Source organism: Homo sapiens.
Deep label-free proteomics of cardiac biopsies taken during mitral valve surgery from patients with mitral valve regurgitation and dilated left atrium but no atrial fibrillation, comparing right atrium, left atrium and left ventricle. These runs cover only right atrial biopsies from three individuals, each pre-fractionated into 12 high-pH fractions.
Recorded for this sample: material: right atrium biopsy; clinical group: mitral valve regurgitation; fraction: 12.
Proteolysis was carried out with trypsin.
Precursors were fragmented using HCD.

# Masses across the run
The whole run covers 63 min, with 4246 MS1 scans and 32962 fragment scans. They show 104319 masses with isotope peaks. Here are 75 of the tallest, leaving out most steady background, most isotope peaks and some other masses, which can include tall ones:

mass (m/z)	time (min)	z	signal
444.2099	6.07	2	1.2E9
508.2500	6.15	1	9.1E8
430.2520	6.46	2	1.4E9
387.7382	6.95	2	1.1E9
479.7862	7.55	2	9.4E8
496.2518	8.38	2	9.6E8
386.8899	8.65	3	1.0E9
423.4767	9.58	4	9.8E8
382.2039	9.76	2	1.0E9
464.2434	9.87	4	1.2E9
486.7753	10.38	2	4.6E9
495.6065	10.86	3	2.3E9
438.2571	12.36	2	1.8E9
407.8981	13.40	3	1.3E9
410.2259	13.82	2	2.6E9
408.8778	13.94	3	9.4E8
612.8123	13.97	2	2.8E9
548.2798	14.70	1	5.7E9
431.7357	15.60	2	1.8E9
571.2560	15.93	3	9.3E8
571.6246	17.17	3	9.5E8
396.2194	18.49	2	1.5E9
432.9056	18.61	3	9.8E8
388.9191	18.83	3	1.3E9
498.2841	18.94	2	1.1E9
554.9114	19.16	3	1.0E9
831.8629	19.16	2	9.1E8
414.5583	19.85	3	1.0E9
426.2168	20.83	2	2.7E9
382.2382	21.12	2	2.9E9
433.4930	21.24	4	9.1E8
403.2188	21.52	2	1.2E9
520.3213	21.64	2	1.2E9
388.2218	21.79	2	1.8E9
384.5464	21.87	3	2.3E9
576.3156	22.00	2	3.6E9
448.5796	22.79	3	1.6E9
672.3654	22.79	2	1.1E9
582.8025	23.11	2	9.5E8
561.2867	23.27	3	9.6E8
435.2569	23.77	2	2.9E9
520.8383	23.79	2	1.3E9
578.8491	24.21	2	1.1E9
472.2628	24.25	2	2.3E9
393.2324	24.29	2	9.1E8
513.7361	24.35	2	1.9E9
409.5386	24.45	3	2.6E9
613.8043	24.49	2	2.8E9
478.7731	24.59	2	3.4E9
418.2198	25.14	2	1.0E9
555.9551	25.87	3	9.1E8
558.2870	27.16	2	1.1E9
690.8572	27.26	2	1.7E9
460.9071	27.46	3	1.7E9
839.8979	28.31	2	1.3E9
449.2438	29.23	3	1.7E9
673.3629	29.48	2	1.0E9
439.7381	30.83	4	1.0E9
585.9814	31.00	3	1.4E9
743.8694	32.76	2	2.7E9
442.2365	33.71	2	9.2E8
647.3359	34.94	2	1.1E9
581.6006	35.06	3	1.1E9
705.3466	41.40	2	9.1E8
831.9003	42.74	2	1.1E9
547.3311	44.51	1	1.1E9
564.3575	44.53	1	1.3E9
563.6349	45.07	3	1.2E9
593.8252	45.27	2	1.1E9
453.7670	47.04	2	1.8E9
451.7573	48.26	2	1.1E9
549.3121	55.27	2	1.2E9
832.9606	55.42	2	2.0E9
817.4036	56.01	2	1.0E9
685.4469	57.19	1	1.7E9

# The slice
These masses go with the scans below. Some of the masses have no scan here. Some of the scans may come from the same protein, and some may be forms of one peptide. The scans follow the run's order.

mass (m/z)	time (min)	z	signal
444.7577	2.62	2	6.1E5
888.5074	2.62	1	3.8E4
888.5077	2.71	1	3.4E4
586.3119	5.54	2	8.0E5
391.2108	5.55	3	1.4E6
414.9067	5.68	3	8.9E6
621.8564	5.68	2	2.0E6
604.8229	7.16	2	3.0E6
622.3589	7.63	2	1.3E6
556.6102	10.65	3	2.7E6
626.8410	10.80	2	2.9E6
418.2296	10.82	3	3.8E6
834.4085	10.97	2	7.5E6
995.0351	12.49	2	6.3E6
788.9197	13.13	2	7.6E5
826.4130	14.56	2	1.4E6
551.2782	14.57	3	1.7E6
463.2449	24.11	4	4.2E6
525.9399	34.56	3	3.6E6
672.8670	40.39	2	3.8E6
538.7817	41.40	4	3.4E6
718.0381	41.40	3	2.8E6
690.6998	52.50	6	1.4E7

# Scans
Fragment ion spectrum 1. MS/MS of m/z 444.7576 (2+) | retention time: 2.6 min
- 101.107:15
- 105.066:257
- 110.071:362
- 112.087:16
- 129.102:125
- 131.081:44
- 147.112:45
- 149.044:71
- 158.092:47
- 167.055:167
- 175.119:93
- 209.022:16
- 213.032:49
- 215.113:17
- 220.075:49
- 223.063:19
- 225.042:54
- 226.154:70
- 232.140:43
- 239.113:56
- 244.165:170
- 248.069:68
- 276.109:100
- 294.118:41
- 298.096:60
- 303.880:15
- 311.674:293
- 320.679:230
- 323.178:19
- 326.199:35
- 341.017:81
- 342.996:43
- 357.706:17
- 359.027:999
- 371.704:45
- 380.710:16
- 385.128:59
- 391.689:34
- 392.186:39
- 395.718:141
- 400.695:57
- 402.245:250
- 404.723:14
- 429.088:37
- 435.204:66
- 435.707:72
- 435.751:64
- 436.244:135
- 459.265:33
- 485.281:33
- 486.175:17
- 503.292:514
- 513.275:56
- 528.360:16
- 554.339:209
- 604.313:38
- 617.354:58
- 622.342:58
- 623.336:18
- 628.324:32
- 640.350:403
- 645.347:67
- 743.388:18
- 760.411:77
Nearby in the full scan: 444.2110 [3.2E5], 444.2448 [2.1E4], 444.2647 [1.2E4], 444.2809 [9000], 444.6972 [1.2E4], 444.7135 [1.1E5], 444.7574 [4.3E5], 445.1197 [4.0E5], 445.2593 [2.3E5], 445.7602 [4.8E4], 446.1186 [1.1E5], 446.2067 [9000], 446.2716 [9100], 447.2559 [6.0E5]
Best candidate: KRLSC(cam)PK
Confidence: 90%
From: Complement C4-A (C4A, P0C0L4) (or a close relative)
Annotation:
a1	101.107
Imm-R-NH3	112.087
y1-H2O	129.102
y1	147.112
y2-H2O	226.154
y2	244.165
b5++	323.178
b6++	371.704
y6++	380.710
p-H2O++	435.751
p-NH3++	436.244
y5	604.313
a5	617.354
b5-NH3	628.324
b5	645.347
y6-NH3	743.388
y6	760.411
Probably co-isolated: SC(cam)HTGLGR [z=2] - y1 175.119, y2 232.140, b2 248.069, b3 385.128, y4 402.245, b4 486.175, y5 503.292, y6 640.350

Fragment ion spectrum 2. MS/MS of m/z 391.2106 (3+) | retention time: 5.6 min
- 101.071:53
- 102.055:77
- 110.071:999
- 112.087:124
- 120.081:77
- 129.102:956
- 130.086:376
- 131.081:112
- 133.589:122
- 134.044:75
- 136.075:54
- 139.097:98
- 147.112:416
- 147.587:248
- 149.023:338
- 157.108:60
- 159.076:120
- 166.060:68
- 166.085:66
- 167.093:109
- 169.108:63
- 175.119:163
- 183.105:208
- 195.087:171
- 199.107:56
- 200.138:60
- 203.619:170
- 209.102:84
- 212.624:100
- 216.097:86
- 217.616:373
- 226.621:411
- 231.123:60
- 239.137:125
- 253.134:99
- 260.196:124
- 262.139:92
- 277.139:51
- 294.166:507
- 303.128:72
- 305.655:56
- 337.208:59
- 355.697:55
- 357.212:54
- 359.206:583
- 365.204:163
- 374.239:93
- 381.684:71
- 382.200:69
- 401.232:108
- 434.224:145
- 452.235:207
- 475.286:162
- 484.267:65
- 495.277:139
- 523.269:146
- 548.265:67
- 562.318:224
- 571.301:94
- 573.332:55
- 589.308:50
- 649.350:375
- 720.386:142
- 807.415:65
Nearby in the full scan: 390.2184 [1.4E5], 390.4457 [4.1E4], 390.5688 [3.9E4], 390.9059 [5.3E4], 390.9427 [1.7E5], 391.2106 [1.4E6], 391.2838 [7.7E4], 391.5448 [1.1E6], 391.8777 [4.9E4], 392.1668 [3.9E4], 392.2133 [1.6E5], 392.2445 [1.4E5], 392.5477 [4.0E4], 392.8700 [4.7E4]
Best candidate: RHASASSTNLK
Confidence: 99%
From: Citrate synthase, mitochondrial (CS, O75390)
Annotation:
Imm-H	110.071
Imm-R-NH3	112.087
y1-H2O	129.102
y1-NH3	130.086
int(AS-CO)	131.081
y1	147.112
b2++	147.587
int(AS)	159.076
b3++	183.105
int(HA)	209.102
int(TN)	216.097
b4-H2O++	217.616
b4++	226.621
b5-H2O++	253.134
y2	260.196
b5++	262.139
b2-NH3	277.139
b2	294.166
int(STN)	303.128
b6++	305.655
a3	337.208
y3-NH3	357.212
b3	365.204
y3	374.239
b4-H2O	434.224
b4	452.235
y4	475.286
a5	495.277
b5	523.269
y5	562.318
y6	649.350
y7	720.386
y8	807.415

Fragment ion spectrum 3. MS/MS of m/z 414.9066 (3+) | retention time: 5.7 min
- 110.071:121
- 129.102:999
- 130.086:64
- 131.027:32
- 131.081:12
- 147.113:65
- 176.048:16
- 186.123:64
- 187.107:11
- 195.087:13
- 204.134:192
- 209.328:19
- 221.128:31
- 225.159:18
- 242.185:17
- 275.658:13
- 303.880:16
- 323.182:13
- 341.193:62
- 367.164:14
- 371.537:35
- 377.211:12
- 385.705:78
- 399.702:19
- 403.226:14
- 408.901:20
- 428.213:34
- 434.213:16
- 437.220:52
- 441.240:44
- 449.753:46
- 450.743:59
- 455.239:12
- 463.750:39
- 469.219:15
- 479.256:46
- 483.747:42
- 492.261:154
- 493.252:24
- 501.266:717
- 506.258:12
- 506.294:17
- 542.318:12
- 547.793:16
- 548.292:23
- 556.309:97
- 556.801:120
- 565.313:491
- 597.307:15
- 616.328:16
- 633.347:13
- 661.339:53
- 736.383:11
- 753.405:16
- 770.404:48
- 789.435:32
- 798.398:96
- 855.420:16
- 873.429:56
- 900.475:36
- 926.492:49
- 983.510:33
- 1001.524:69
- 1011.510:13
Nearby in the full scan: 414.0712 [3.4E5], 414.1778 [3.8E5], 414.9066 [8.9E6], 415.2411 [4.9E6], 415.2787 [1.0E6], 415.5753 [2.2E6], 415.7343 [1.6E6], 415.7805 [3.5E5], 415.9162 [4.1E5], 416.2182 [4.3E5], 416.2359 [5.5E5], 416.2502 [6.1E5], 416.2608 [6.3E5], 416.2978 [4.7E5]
Best candidate: IKTFRQQHGK
Confidence: 99%
From: Citrate synthase, mitochondrial (CS, O75390)
Annotation:
Imm-H	110.071
y1-H2O	129.102
y1-NH3	130.086
y1	147.113
y2-H2O	186.123
y2-NH3	187.107
int(HG)	195.087
y2	204.134
b2-NH3	225.159
b2	242.185
y3-H2O	323.182
y3	341.193
y6++	377.211
p-H2O+++	408.901
y7++	450.743
y8-H2O++	492.261
y8++	501.266
y9-H2O++	556.309
y9-NH3++	556.801
y9++	565.313
y5	597.307
y6-NH3	736.383
y6	753.405
y7	900.475
y8-H2O	983.510
y8	1001.524

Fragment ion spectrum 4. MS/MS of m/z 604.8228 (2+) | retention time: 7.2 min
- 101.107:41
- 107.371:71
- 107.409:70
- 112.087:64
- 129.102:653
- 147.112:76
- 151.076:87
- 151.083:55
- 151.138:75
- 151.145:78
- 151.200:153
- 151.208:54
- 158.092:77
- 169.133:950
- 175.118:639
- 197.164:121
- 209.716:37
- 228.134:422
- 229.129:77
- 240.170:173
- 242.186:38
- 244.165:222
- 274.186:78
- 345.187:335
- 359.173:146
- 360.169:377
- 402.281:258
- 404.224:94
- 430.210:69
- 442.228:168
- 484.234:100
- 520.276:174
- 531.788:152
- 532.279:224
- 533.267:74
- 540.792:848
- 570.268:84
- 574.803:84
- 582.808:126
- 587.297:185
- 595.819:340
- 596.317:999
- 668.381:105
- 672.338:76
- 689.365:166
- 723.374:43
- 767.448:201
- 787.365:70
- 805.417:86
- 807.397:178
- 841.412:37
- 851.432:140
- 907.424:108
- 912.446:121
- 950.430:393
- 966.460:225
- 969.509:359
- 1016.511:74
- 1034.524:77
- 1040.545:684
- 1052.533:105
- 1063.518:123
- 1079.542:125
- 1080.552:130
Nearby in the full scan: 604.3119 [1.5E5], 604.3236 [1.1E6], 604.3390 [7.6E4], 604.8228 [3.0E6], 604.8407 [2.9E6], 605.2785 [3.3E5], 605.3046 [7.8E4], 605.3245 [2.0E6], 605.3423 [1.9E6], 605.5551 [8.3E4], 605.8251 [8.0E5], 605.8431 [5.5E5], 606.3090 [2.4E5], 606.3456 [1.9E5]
Best candidate: KIYDREQTR
Confidence: 99%
From: Ras GTPase-activating-like protein IQGAP1 (IQGAP1, P46940)
Annotation:
a1	101.107
Imm-R-NH3	112.087
y1-NH3	158.092
y1	175.118
b2	242.186
y5++	345.187
y3	404.224
y7++	484.234
b4	520.276
y4	533.267
p-H2O++	595.819
y5-NH3	672.338
y5	689.365
y6-NH3	787.365
b6	805.417
y7-NH3	950.430
b8-H2O	1016.511
b8	1034.524
y8-NH3	1063.518

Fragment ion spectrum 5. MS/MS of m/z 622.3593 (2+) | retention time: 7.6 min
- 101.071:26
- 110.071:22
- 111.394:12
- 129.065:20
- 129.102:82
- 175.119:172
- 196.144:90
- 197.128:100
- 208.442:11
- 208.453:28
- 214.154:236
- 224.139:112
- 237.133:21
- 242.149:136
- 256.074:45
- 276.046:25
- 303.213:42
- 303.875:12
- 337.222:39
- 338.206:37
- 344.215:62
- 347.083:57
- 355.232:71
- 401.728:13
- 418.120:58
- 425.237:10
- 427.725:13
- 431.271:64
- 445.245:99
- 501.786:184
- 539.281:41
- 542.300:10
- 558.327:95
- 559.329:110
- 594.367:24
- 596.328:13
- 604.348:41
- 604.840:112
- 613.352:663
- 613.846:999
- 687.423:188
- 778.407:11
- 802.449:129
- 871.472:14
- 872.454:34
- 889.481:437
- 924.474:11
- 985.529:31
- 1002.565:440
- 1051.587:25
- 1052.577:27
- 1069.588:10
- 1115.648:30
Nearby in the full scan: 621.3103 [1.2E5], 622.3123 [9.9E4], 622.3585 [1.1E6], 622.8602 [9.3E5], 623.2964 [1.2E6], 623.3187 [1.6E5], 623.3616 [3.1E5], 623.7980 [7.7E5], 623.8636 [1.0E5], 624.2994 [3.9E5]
Best candidate: QLLSDKQQKR
Confidence: 99%
From: Ras GTPase-activating-like protein IQGAP1 (IQGAP1, P46940)
Annotation:
a1	101.071
y1	175.119
a2	214.154
b2-H2O	224.139
b2	242.149
y2	303.213
b3-H2O	337.222
b3-NH3	338.206
y5++	344.215
b3	355.232
y6++	401.728
b4-NH3	425.237
y3	431.271
y7++	445.245
y8++	501.786
b5-H2O	539.281
y4-NH3	542.300
y9++	558.327
y4	559.329
p-H2O++	613.352
p-NH3++	613.846
y5	687.423
y6	802.449
y7-H2O	871.472
y7-NH3	872.454
y7	889.481
b8-NH3	924.474
y8	1002.565
b9-H2O	1051.587
b9-NH3	1052.577
b9	1069.588
y9	1115.648

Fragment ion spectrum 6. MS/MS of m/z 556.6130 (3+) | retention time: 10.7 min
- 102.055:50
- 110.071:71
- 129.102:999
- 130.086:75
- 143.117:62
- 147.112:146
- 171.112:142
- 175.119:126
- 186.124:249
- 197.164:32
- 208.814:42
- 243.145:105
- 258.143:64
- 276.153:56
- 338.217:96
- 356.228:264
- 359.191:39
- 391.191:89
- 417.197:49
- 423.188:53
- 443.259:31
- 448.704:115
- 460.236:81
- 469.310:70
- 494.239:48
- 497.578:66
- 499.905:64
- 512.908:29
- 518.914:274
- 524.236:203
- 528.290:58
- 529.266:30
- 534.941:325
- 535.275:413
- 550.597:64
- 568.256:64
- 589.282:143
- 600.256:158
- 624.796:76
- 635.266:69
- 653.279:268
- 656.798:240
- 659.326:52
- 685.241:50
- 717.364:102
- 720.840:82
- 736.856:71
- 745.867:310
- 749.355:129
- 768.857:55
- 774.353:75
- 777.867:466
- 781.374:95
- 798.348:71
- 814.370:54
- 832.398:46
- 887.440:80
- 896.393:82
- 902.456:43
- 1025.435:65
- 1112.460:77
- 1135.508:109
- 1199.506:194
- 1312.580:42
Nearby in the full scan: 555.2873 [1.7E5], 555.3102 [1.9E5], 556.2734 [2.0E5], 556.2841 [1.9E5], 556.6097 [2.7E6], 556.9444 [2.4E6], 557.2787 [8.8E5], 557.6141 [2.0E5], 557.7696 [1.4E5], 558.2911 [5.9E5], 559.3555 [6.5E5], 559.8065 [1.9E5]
Best candidate: LGGKLSSEDKETM(ox)EK
Confidence: 90%
From: Endoplasmic reticulum chaperone BiP (HSPA5, P11021)
Annotation:
Imm-E	102.055
y1-H2O	129.102
y1-NH3	130.086
a2	143.117
y1	147.112
b2	171.112
int(GK)	186.124
int(GGK)	243.145
y2-H2O	258.143
y2	276.153
b4-H2O	338.217
b4	356.228
y3-CH4SO	359.191
y6++	391.191
int(LSSE)	417.197
y3	423.188
y7++	448.704
y4-CH4SO	460.236
b5	469.310
y13+++	499.905
y14+++	518.914
y4	524.236
p-CH4SO+++	535.275
y10-CH4SO++	568.256
y5-CH4SO	589.282
y10++	600.256
y11-CH4SO++	624.796
y5-H2O	635.266
y5	653.279
y11++	656.798
y12++	720.840
y14-CH4SO++	745.867
y13++	749.355
y14-H2O++	768.857
y14++	777.867
y6	781.374
y7-CH4SO	832.398
b9	887.440
y7	896.393
y8	1025.435
y10-CH4SO	1135.508
y10	1199.506
y11	1312.580

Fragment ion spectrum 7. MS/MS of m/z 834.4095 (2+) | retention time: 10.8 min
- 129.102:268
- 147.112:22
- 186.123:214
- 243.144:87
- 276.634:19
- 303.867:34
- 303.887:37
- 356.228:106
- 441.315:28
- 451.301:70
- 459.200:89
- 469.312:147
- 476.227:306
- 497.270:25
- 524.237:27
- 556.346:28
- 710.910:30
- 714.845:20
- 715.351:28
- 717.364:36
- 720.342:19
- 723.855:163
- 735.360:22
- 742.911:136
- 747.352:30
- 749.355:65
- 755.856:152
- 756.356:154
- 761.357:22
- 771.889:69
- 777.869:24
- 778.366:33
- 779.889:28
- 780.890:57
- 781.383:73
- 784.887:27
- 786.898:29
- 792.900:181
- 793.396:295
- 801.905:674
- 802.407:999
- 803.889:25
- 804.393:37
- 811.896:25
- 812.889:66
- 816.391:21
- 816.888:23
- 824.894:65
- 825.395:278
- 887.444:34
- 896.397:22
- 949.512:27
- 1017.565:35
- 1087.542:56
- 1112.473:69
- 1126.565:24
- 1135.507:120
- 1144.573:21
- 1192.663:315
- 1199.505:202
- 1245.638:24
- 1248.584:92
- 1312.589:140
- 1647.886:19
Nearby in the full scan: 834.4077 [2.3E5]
The same neutral mass as scan 6, in a different charge state and at about the same time. The peaks in common include scan 6's b9, y1, y4, y7, y10, y11, y13++ and y14++.
Best candidate: LGGKLSSEDKETM(ox)EK
Confidence: 99%
From: Endoplasmic reticulum chaperone BiP (HSPA5, P11021)
Annotation:
y1-H2O	129.102
y1	147.112
int(GGK)	243.144
b4	356.228
a5	441.315
b5-H2O	451.301
b5	469.312
y4	524.237
b6	556.346
y13++	749.355
b14++	761.357
y14++	777.869
y14++ isotope	778.366
p-CH4SO++	802.407
b9	887.444
y7	896.397
y9	1112.473
b11-H2O	1126.565
y10-CH4SO	1135.507
b11	1144.573
y10	1199.505
b12	1245.638
y11-CH4SO	1248.584
y11	1312.589

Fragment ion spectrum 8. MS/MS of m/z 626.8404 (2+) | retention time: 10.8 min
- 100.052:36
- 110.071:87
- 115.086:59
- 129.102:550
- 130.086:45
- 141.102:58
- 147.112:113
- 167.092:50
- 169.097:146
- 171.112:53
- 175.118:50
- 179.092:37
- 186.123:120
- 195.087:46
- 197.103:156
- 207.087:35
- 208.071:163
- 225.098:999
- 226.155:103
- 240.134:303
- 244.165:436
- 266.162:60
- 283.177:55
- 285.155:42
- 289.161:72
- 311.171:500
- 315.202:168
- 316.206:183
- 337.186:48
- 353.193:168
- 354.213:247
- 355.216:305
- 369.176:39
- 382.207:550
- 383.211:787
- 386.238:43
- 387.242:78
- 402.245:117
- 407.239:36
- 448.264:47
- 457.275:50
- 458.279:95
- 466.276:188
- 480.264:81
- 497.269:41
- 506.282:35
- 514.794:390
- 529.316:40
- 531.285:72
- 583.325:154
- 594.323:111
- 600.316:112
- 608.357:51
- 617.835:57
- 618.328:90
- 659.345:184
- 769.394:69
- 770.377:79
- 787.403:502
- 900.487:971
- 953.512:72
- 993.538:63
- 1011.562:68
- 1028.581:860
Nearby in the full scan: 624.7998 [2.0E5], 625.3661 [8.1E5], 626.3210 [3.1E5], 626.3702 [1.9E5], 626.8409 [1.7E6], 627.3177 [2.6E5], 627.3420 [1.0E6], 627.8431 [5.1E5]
Best candidate: SHKLQQELGGR
Confidence: 99%
From: RUN and FYVE domain-containing protein 1 (RUFY1, Q96T51)
Annotation:
Imm-H	110.071
int(LG)	171.112
y1	175.118
a2	197.103
b2-H2O	207.087
b2	225.098
int(HK)	266.162
y3	289.161
b3	353.193
y4	402.245
b4-H2O	448.264
b4	466.276
y9-NH3++	506.282
y9++	514.794
y5	531.285
y10++	583.325
p-H2O++	617.835
p-NH3++	618.328
y6	659.345
y7-H2O	769.394
y7-NH3	770.377
y7	787.403
y8	900.487
y9-NH3	1011.562
y9	1028.581

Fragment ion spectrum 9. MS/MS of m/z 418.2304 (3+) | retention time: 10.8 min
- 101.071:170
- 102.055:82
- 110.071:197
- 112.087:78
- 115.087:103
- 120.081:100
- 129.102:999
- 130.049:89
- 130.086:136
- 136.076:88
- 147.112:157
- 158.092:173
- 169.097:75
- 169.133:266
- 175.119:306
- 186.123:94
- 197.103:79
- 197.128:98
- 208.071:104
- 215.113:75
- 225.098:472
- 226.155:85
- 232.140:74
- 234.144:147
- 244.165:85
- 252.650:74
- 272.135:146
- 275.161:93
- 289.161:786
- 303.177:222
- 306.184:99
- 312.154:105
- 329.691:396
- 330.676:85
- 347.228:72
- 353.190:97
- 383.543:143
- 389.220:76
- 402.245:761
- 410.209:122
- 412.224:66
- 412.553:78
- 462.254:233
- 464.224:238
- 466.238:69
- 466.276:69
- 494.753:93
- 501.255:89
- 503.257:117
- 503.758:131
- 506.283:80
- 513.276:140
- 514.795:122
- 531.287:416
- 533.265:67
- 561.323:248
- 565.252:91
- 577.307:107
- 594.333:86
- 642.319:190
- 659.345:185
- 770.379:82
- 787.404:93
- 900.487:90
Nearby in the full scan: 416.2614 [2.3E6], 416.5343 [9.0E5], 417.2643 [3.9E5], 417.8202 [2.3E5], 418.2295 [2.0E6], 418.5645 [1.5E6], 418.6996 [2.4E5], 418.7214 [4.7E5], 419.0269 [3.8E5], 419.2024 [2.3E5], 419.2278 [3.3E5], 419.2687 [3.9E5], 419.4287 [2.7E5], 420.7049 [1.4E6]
The same neutral mass as scan 8, at another charge and at about the same time. The peaks in common include that scan's y1, y3, y4, y5, y6, y7, y8 and y9++.
Best candidate: SHKLQQELGGR
Confidence: 99%
From: RUN and FYVE domain-containing protein 1 (RUFY1, Q96T51)
Annotation:
Imm-Q	101.071
Imm-E	102.055
Imm-H	110.071
Imm-R-NH3	112.087
y1-NH3	158.092
y1	175.119
a2	197.103
y2-NH3	215.113
b2	225.098
y2	232.140
y3-NH3	272.135
y3	289.161
b3	353.190
y10+++	389.220
y4	402.245
p-H2O+++	412.224
p-NH3+++	412.553
b4	466.276
y9-NH3++	506.283
y5-H2O	513.276
y9++	514.795
y5	531.287
b5-NH3	577.307
b5	594.333
y6-NH3	642.319
y6	659.345
y7-NH3	770.379
y7	787.404
y8	900.487

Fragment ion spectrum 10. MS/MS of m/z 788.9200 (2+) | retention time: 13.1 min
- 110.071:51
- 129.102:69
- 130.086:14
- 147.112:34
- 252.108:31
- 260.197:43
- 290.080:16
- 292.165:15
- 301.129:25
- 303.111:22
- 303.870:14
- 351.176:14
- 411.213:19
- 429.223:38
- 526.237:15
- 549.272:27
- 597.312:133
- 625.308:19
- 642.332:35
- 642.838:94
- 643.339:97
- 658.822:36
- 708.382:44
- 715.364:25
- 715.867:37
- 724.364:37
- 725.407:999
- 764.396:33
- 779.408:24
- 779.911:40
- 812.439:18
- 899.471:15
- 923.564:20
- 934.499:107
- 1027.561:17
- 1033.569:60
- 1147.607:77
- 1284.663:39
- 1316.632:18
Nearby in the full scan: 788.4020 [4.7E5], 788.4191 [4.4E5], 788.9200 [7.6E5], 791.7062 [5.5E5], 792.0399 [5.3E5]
Best candidate: KYHNVGLSKC(cam)EIK with an M+1 precursor
Confidence: 99%
From: Heterogeneous nuclear ribonucleoprotein D0 (HNRNPD, Q14103)
Annotation:
Imm-H	110.071
y1-H2O	129.102
y1-NH3	130.086
y1	147.112
y2	260.197
b2	292.165
int(HNV)	351.176
b3-H2O	411.213
b3	429.223
b4-NH3	526.237
y4	549.272
b5-NH3	625.308
b5	642.332
y11++	642.838
y11++ isotope	643.339
b11++	658.822
b12++	715.364
b12++ isotope	715.867
y12++	724.364
y6	764.396
p-H2O++	779.408
p-NH3++	779.911
b7	812.439
b8	899.471
y8	934.499
b9	1027.561
y9	1033.569
y10	1147.607
y11	1284.663
b11	1316.632

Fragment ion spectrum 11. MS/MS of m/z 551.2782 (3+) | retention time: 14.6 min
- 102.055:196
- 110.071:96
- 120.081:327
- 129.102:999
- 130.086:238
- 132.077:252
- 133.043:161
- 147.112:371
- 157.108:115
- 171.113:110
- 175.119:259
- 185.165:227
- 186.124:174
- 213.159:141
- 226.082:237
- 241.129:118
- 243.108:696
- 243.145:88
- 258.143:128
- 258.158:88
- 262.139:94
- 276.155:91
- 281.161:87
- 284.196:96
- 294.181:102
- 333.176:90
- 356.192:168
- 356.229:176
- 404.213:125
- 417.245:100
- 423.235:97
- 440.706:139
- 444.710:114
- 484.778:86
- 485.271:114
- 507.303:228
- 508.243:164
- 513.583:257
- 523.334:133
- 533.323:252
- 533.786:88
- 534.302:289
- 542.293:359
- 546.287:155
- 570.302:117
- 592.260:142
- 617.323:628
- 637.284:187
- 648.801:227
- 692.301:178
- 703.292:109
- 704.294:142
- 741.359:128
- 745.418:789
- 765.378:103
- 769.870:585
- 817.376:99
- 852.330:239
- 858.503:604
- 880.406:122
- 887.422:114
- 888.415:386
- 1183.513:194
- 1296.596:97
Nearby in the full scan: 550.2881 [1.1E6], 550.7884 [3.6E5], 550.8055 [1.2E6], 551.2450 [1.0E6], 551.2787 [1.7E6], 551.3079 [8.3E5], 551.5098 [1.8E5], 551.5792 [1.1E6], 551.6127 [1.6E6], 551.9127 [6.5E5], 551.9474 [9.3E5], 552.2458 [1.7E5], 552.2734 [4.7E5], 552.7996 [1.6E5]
Compared with scan 7, the neutral mass is about 15.99 Da lighter. Recurring here: scan 7's b4 and y1. Moved by the same mass, divided by the ion's charge: that scan's y4 to 508.243, y7 to 880.406, y10 to 1183.513, y11 to 1296.596, y13++ to 741.359.
Best candidate: LGGKLSSEDKETMEK
Confidence: 99%
From: Endoplasmic reticulum chaperone BiP (HSPA5, P11021)
Annotation:
Imm-E	102.055
y1-H2O	129.102
y1-NH3	130.086
y1	147.112
b2	171.113
int(GGK)	243.145
y2-H2O	258.143
y2	276.155
b4	356.229
y7++	440.706
y4	508.243
y14+++	513.583
y10++	592.260
y5	637.284
y11++	648.801
y13++	741.359
y6	765.378
y14++	769.870
y7	880.406
y10	1183.513
y11	1296.596

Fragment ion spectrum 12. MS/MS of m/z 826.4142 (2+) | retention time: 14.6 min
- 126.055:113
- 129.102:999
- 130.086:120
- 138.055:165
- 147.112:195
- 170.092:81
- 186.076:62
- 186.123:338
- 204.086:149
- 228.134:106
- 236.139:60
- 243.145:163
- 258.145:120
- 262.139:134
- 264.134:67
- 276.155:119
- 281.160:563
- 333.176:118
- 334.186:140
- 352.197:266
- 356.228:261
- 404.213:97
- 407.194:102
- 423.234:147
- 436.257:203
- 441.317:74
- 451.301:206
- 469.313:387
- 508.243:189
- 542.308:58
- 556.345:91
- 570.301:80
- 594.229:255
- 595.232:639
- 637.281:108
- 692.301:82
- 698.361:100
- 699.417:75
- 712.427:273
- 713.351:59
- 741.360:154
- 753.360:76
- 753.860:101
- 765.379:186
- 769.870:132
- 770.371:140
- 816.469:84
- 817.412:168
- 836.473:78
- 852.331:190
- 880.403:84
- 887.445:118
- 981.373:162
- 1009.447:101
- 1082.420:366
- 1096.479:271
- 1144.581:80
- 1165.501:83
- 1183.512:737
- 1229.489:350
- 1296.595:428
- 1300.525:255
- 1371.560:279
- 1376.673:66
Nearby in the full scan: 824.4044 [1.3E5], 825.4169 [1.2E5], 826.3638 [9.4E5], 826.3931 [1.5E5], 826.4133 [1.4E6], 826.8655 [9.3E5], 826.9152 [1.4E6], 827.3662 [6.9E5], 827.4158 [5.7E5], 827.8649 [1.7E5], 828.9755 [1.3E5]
Same neutral mass as scan 11, in a different charge state and at about the same time. Recurring here: scan 11's y4, y5, y6, y7, y10, y11, y13++ and y14++.
Best candidate: LGGKLSSEDKETMEK
Confidence: 99%
From: Endoplasmic reticulum chaperone BiP (HSPA5, P11021)
Annotation:
y1-H2O	129.102
y1-NH3	130.086
y1	147.112
b3	228.134
int(GGK)	243.145
y2-H2O	258.145
y2	276.155
b4	356.228
y3	407.194
a5	441.317
b5-H2O	451.301
b5	469.313
y4	508.243
b6	556.345
y5	637.281
y13++	741.360
b14++	753.360
b14++ isotope	753.860
y6	765.379
y14++	769.870
y14++ isotope	770.371
p-H2O++	817.412
y7	880.403
b9	887.445
y8	1009.447
y9	1096.479
b11	1144.581
y10-H2O	1165.501
y10	1183.512
y11	1296.595
b13	1376.673

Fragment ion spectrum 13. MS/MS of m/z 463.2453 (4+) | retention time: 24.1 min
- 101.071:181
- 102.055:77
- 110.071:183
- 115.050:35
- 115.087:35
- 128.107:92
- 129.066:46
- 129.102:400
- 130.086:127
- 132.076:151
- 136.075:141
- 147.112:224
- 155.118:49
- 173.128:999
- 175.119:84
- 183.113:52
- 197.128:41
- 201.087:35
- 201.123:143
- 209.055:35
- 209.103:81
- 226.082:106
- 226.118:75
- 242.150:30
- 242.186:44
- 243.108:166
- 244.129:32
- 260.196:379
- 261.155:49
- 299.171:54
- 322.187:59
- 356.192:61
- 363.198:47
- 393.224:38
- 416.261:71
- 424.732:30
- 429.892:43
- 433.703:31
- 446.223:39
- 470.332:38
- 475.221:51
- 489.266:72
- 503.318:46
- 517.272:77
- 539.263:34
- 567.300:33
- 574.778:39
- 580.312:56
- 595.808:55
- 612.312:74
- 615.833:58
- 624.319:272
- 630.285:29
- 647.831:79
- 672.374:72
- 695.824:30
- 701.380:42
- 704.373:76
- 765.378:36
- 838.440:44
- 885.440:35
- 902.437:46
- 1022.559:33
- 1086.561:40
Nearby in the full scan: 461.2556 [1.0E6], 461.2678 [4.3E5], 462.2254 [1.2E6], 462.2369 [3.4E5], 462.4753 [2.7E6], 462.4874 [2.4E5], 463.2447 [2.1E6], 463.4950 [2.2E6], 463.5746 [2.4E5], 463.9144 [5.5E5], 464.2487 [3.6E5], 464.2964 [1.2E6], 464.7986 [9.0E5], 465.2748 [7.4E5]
Best candidate: TVNQLAHALHM(ox)DKDLK
Confidence: 99%
From: Mitofusin-1 (MFN1, Q8IWA4)
Annotation:
Imm-Q	101.071
Imm-H	110.071
y1-H2O	129.102
y1-NH3	130.086
y1	147.112
a2	173.128
b2-H2O	183.113
b2	201.123
int(AH)	209.103
int(QL)	242.150
y2-H2O	242.186
int(NQ)	243.108
int(DK)	244.129
y2	260.196
int(LAH)	322.187
int(NQL)	356.192
int(LAHA)	393.224
y4	503.318
y10-CH4SO++	580.312
y10++	612.312
y11-CH4SO++	615.833
y11++	647.831
y12-CH4SO++	672.374
y6-CH4SO	701.380
y12++	704.373
y6	765.378
y7-CH4SO	838.440
y7	902.437
y9-CH4SO	1022.559
y9	1086.561

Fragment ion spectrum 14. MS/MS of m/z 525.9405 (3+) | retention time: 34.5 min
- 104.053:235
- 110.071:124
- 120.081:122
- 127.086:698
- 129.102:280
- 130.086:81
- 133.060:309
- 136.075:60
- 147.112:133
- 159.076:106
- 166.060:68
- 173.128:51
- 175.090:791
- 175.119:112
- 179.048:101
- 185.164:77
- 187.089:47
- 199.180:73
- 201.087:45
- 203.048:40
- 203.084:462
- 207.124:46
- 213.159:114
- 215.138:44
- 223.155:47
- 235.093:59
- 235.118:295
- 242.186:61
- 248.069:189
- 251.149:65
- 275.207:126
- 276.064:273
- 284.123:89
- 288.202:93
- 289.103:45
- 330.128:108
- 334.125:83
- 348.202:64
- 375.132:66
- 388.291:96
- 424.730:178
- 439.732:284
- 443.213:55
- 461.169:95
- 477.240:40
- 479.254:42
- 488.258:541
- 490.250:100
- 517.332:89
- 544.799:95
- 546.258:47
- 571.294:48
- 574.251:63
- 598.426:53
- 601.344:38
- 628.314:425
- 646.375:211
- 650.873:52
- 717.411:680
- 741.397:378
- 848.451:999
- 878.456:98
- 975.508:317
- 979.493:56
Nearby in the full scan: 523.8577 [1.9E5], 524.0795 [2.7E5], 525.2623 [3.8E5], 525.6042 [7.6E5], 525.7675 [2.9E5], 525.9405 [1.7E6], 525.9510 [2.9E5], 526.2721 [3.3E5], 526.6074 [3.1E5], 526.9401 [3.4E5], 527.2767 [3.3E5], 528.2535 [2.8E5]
Best candidate: N(deam)C(cam)VILPHIGSATHR
Confidence: 99%
From: Glyoxylate reductase/hydroxypyruvate reductase (GRHPR, Q9UBQ7)
Annotation:
Imm-H	110.071
y1	175.119
a2	248.069
b2	276.064
int(LPH)	348.202
b3	375.132
y8++	439.732
y9-H2O++	479.254
y9++	488.258
y10++	544.799
y5	571.294
y11++	601.344
y6	628.314
y12++	650.873
y7	741.397
y8	878.456
y9	975.508

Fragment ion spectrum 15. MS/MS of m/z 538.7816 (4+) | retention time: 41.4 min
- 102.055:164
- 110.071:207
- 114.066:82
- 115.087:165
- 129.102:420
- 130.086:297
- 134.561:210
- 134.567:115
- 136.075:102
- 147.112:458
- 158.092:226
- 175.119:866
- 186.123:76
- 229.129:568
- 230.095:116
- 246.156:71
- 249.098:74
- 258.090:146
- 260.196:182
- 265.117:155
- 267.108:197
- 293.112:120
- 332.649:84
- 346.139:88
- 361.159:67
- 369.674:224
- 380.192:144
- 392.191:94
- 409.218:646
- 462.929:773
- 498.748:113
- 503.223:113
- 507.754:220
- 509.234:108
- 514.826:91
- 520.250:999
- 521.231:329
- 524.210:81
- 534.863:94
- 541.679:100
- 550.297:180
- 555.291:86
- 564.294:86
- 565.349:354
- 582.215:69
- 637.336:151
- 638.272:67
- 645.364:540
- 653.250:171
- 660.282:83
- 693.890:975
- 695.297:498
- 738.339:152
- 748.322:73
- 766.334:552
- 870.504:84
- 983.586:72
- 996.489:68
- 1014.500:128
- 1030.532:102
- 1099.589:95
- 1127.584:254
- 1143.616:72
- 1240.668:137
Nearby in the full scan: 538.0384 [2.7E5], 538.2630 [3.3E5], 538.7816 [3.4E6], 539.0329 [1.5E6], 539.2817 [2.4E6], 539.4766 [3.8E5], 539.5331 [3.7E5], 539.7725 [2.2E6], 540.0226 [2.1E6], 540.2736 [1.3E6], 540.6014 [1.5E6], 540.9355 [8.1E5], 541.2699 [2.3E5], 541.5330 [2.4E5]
Best candidate: LEHEEGAPC(cam)TAIREVSLLK
Confidence: 99%
From: Cyclin-dependent kinase 18 (CDK18, Q07002) (or a close relative)
Annotation:
Imm-E	102.055
Imm-H	110.071
y1-H2O	129.102
y1-NH3	130.086
y1	147.112
y2	260.196
b3	380.192
y12+++	462.929
b4	509.234
y9++	514.826
y10++	565.349
y17+++	637.336
b5	638.272
y11++	645.364
y12++	693.890
b6	695.297
a7	738.339
b7-H2O	748.322
b7	766.334

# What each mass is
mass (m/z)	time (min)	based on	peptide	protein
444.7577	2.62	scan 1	KRLSC(cam)PK	C4A (or a close relative)
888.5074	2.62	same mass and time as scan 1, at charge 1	KRLSC(cam)PK	C4A (or a close relative)
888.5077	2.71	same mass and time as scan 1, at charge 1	KRLSC(cam)PK	C4A (or a close relative)
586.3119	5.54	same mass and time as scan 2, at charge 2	RHASASSTNLK	CS
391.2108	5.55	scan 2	RHASASSTNLK	CS
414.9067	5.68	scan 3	IKTFRQQHGK	CS
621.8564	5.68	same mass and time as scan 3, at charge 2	IKTFRQQHGK	CS
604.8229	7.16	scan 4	KIYDREQTR	IQGAP1
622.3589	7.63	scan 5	QLLSDKQQKR	IQGAP1
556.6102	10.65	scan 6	LGGKLSSEDKETM(ox)EK	HSPA5
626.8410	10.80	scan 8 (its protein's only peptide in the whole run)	SHKLQQELGGR	RUFY1 (rests on one peptide)
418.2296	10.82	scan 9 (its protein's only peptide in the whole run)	SHKLQQELGGR	RUFY1 (rests on one peptide)
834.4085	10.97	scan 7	LGGKLSSEDKETM(ox)EK	HSPA5
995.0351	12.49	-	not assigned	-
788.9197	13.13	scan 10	KYHNVGLSKC(cam)EIK with an M+1 precursor	HNRNPD
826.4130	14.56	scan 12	LGGKLSSEDKETMEK	HSPA5
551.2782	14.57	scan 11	LGGKLSSEDKETMEK	HSPA5
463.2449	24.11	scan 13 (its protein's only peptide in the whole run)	TVNQLAHALHM(ox)DKDLK	MFN1 (rests on one peptide)
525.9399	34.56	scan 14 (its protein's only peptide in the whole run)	N(deam)C(cam)VILPHIGSATHR	GRHPR (rests on one peptide)
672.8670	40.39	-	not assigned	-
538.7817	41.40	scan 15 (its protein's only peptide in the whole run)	LEHEEGAPC(cam)TAIREVSLLK	CDK18 (or a close relative) (rests on one peptide)
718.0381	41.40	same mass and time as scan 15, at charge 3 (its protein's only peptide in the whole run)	LEHEEGAPC(cam)TAIREVSLLK	CDK18 (or a close relative) (rests on one peptide)
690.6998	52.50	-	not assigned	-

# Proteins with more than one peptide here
- Scans 2 and 3: 2 peptides of Citrate synthase, mitochondrial (CS, O75390). These scans cover residues 24-34 and 48-57 of its 466 residues.
- Scans 4 and 5: 2 peptides of Ras GTPase-activating-like protein IQGAP1 (IQGAP1, P46940). These scans cover residues 94-102 and 349-358 of its 1657 residues.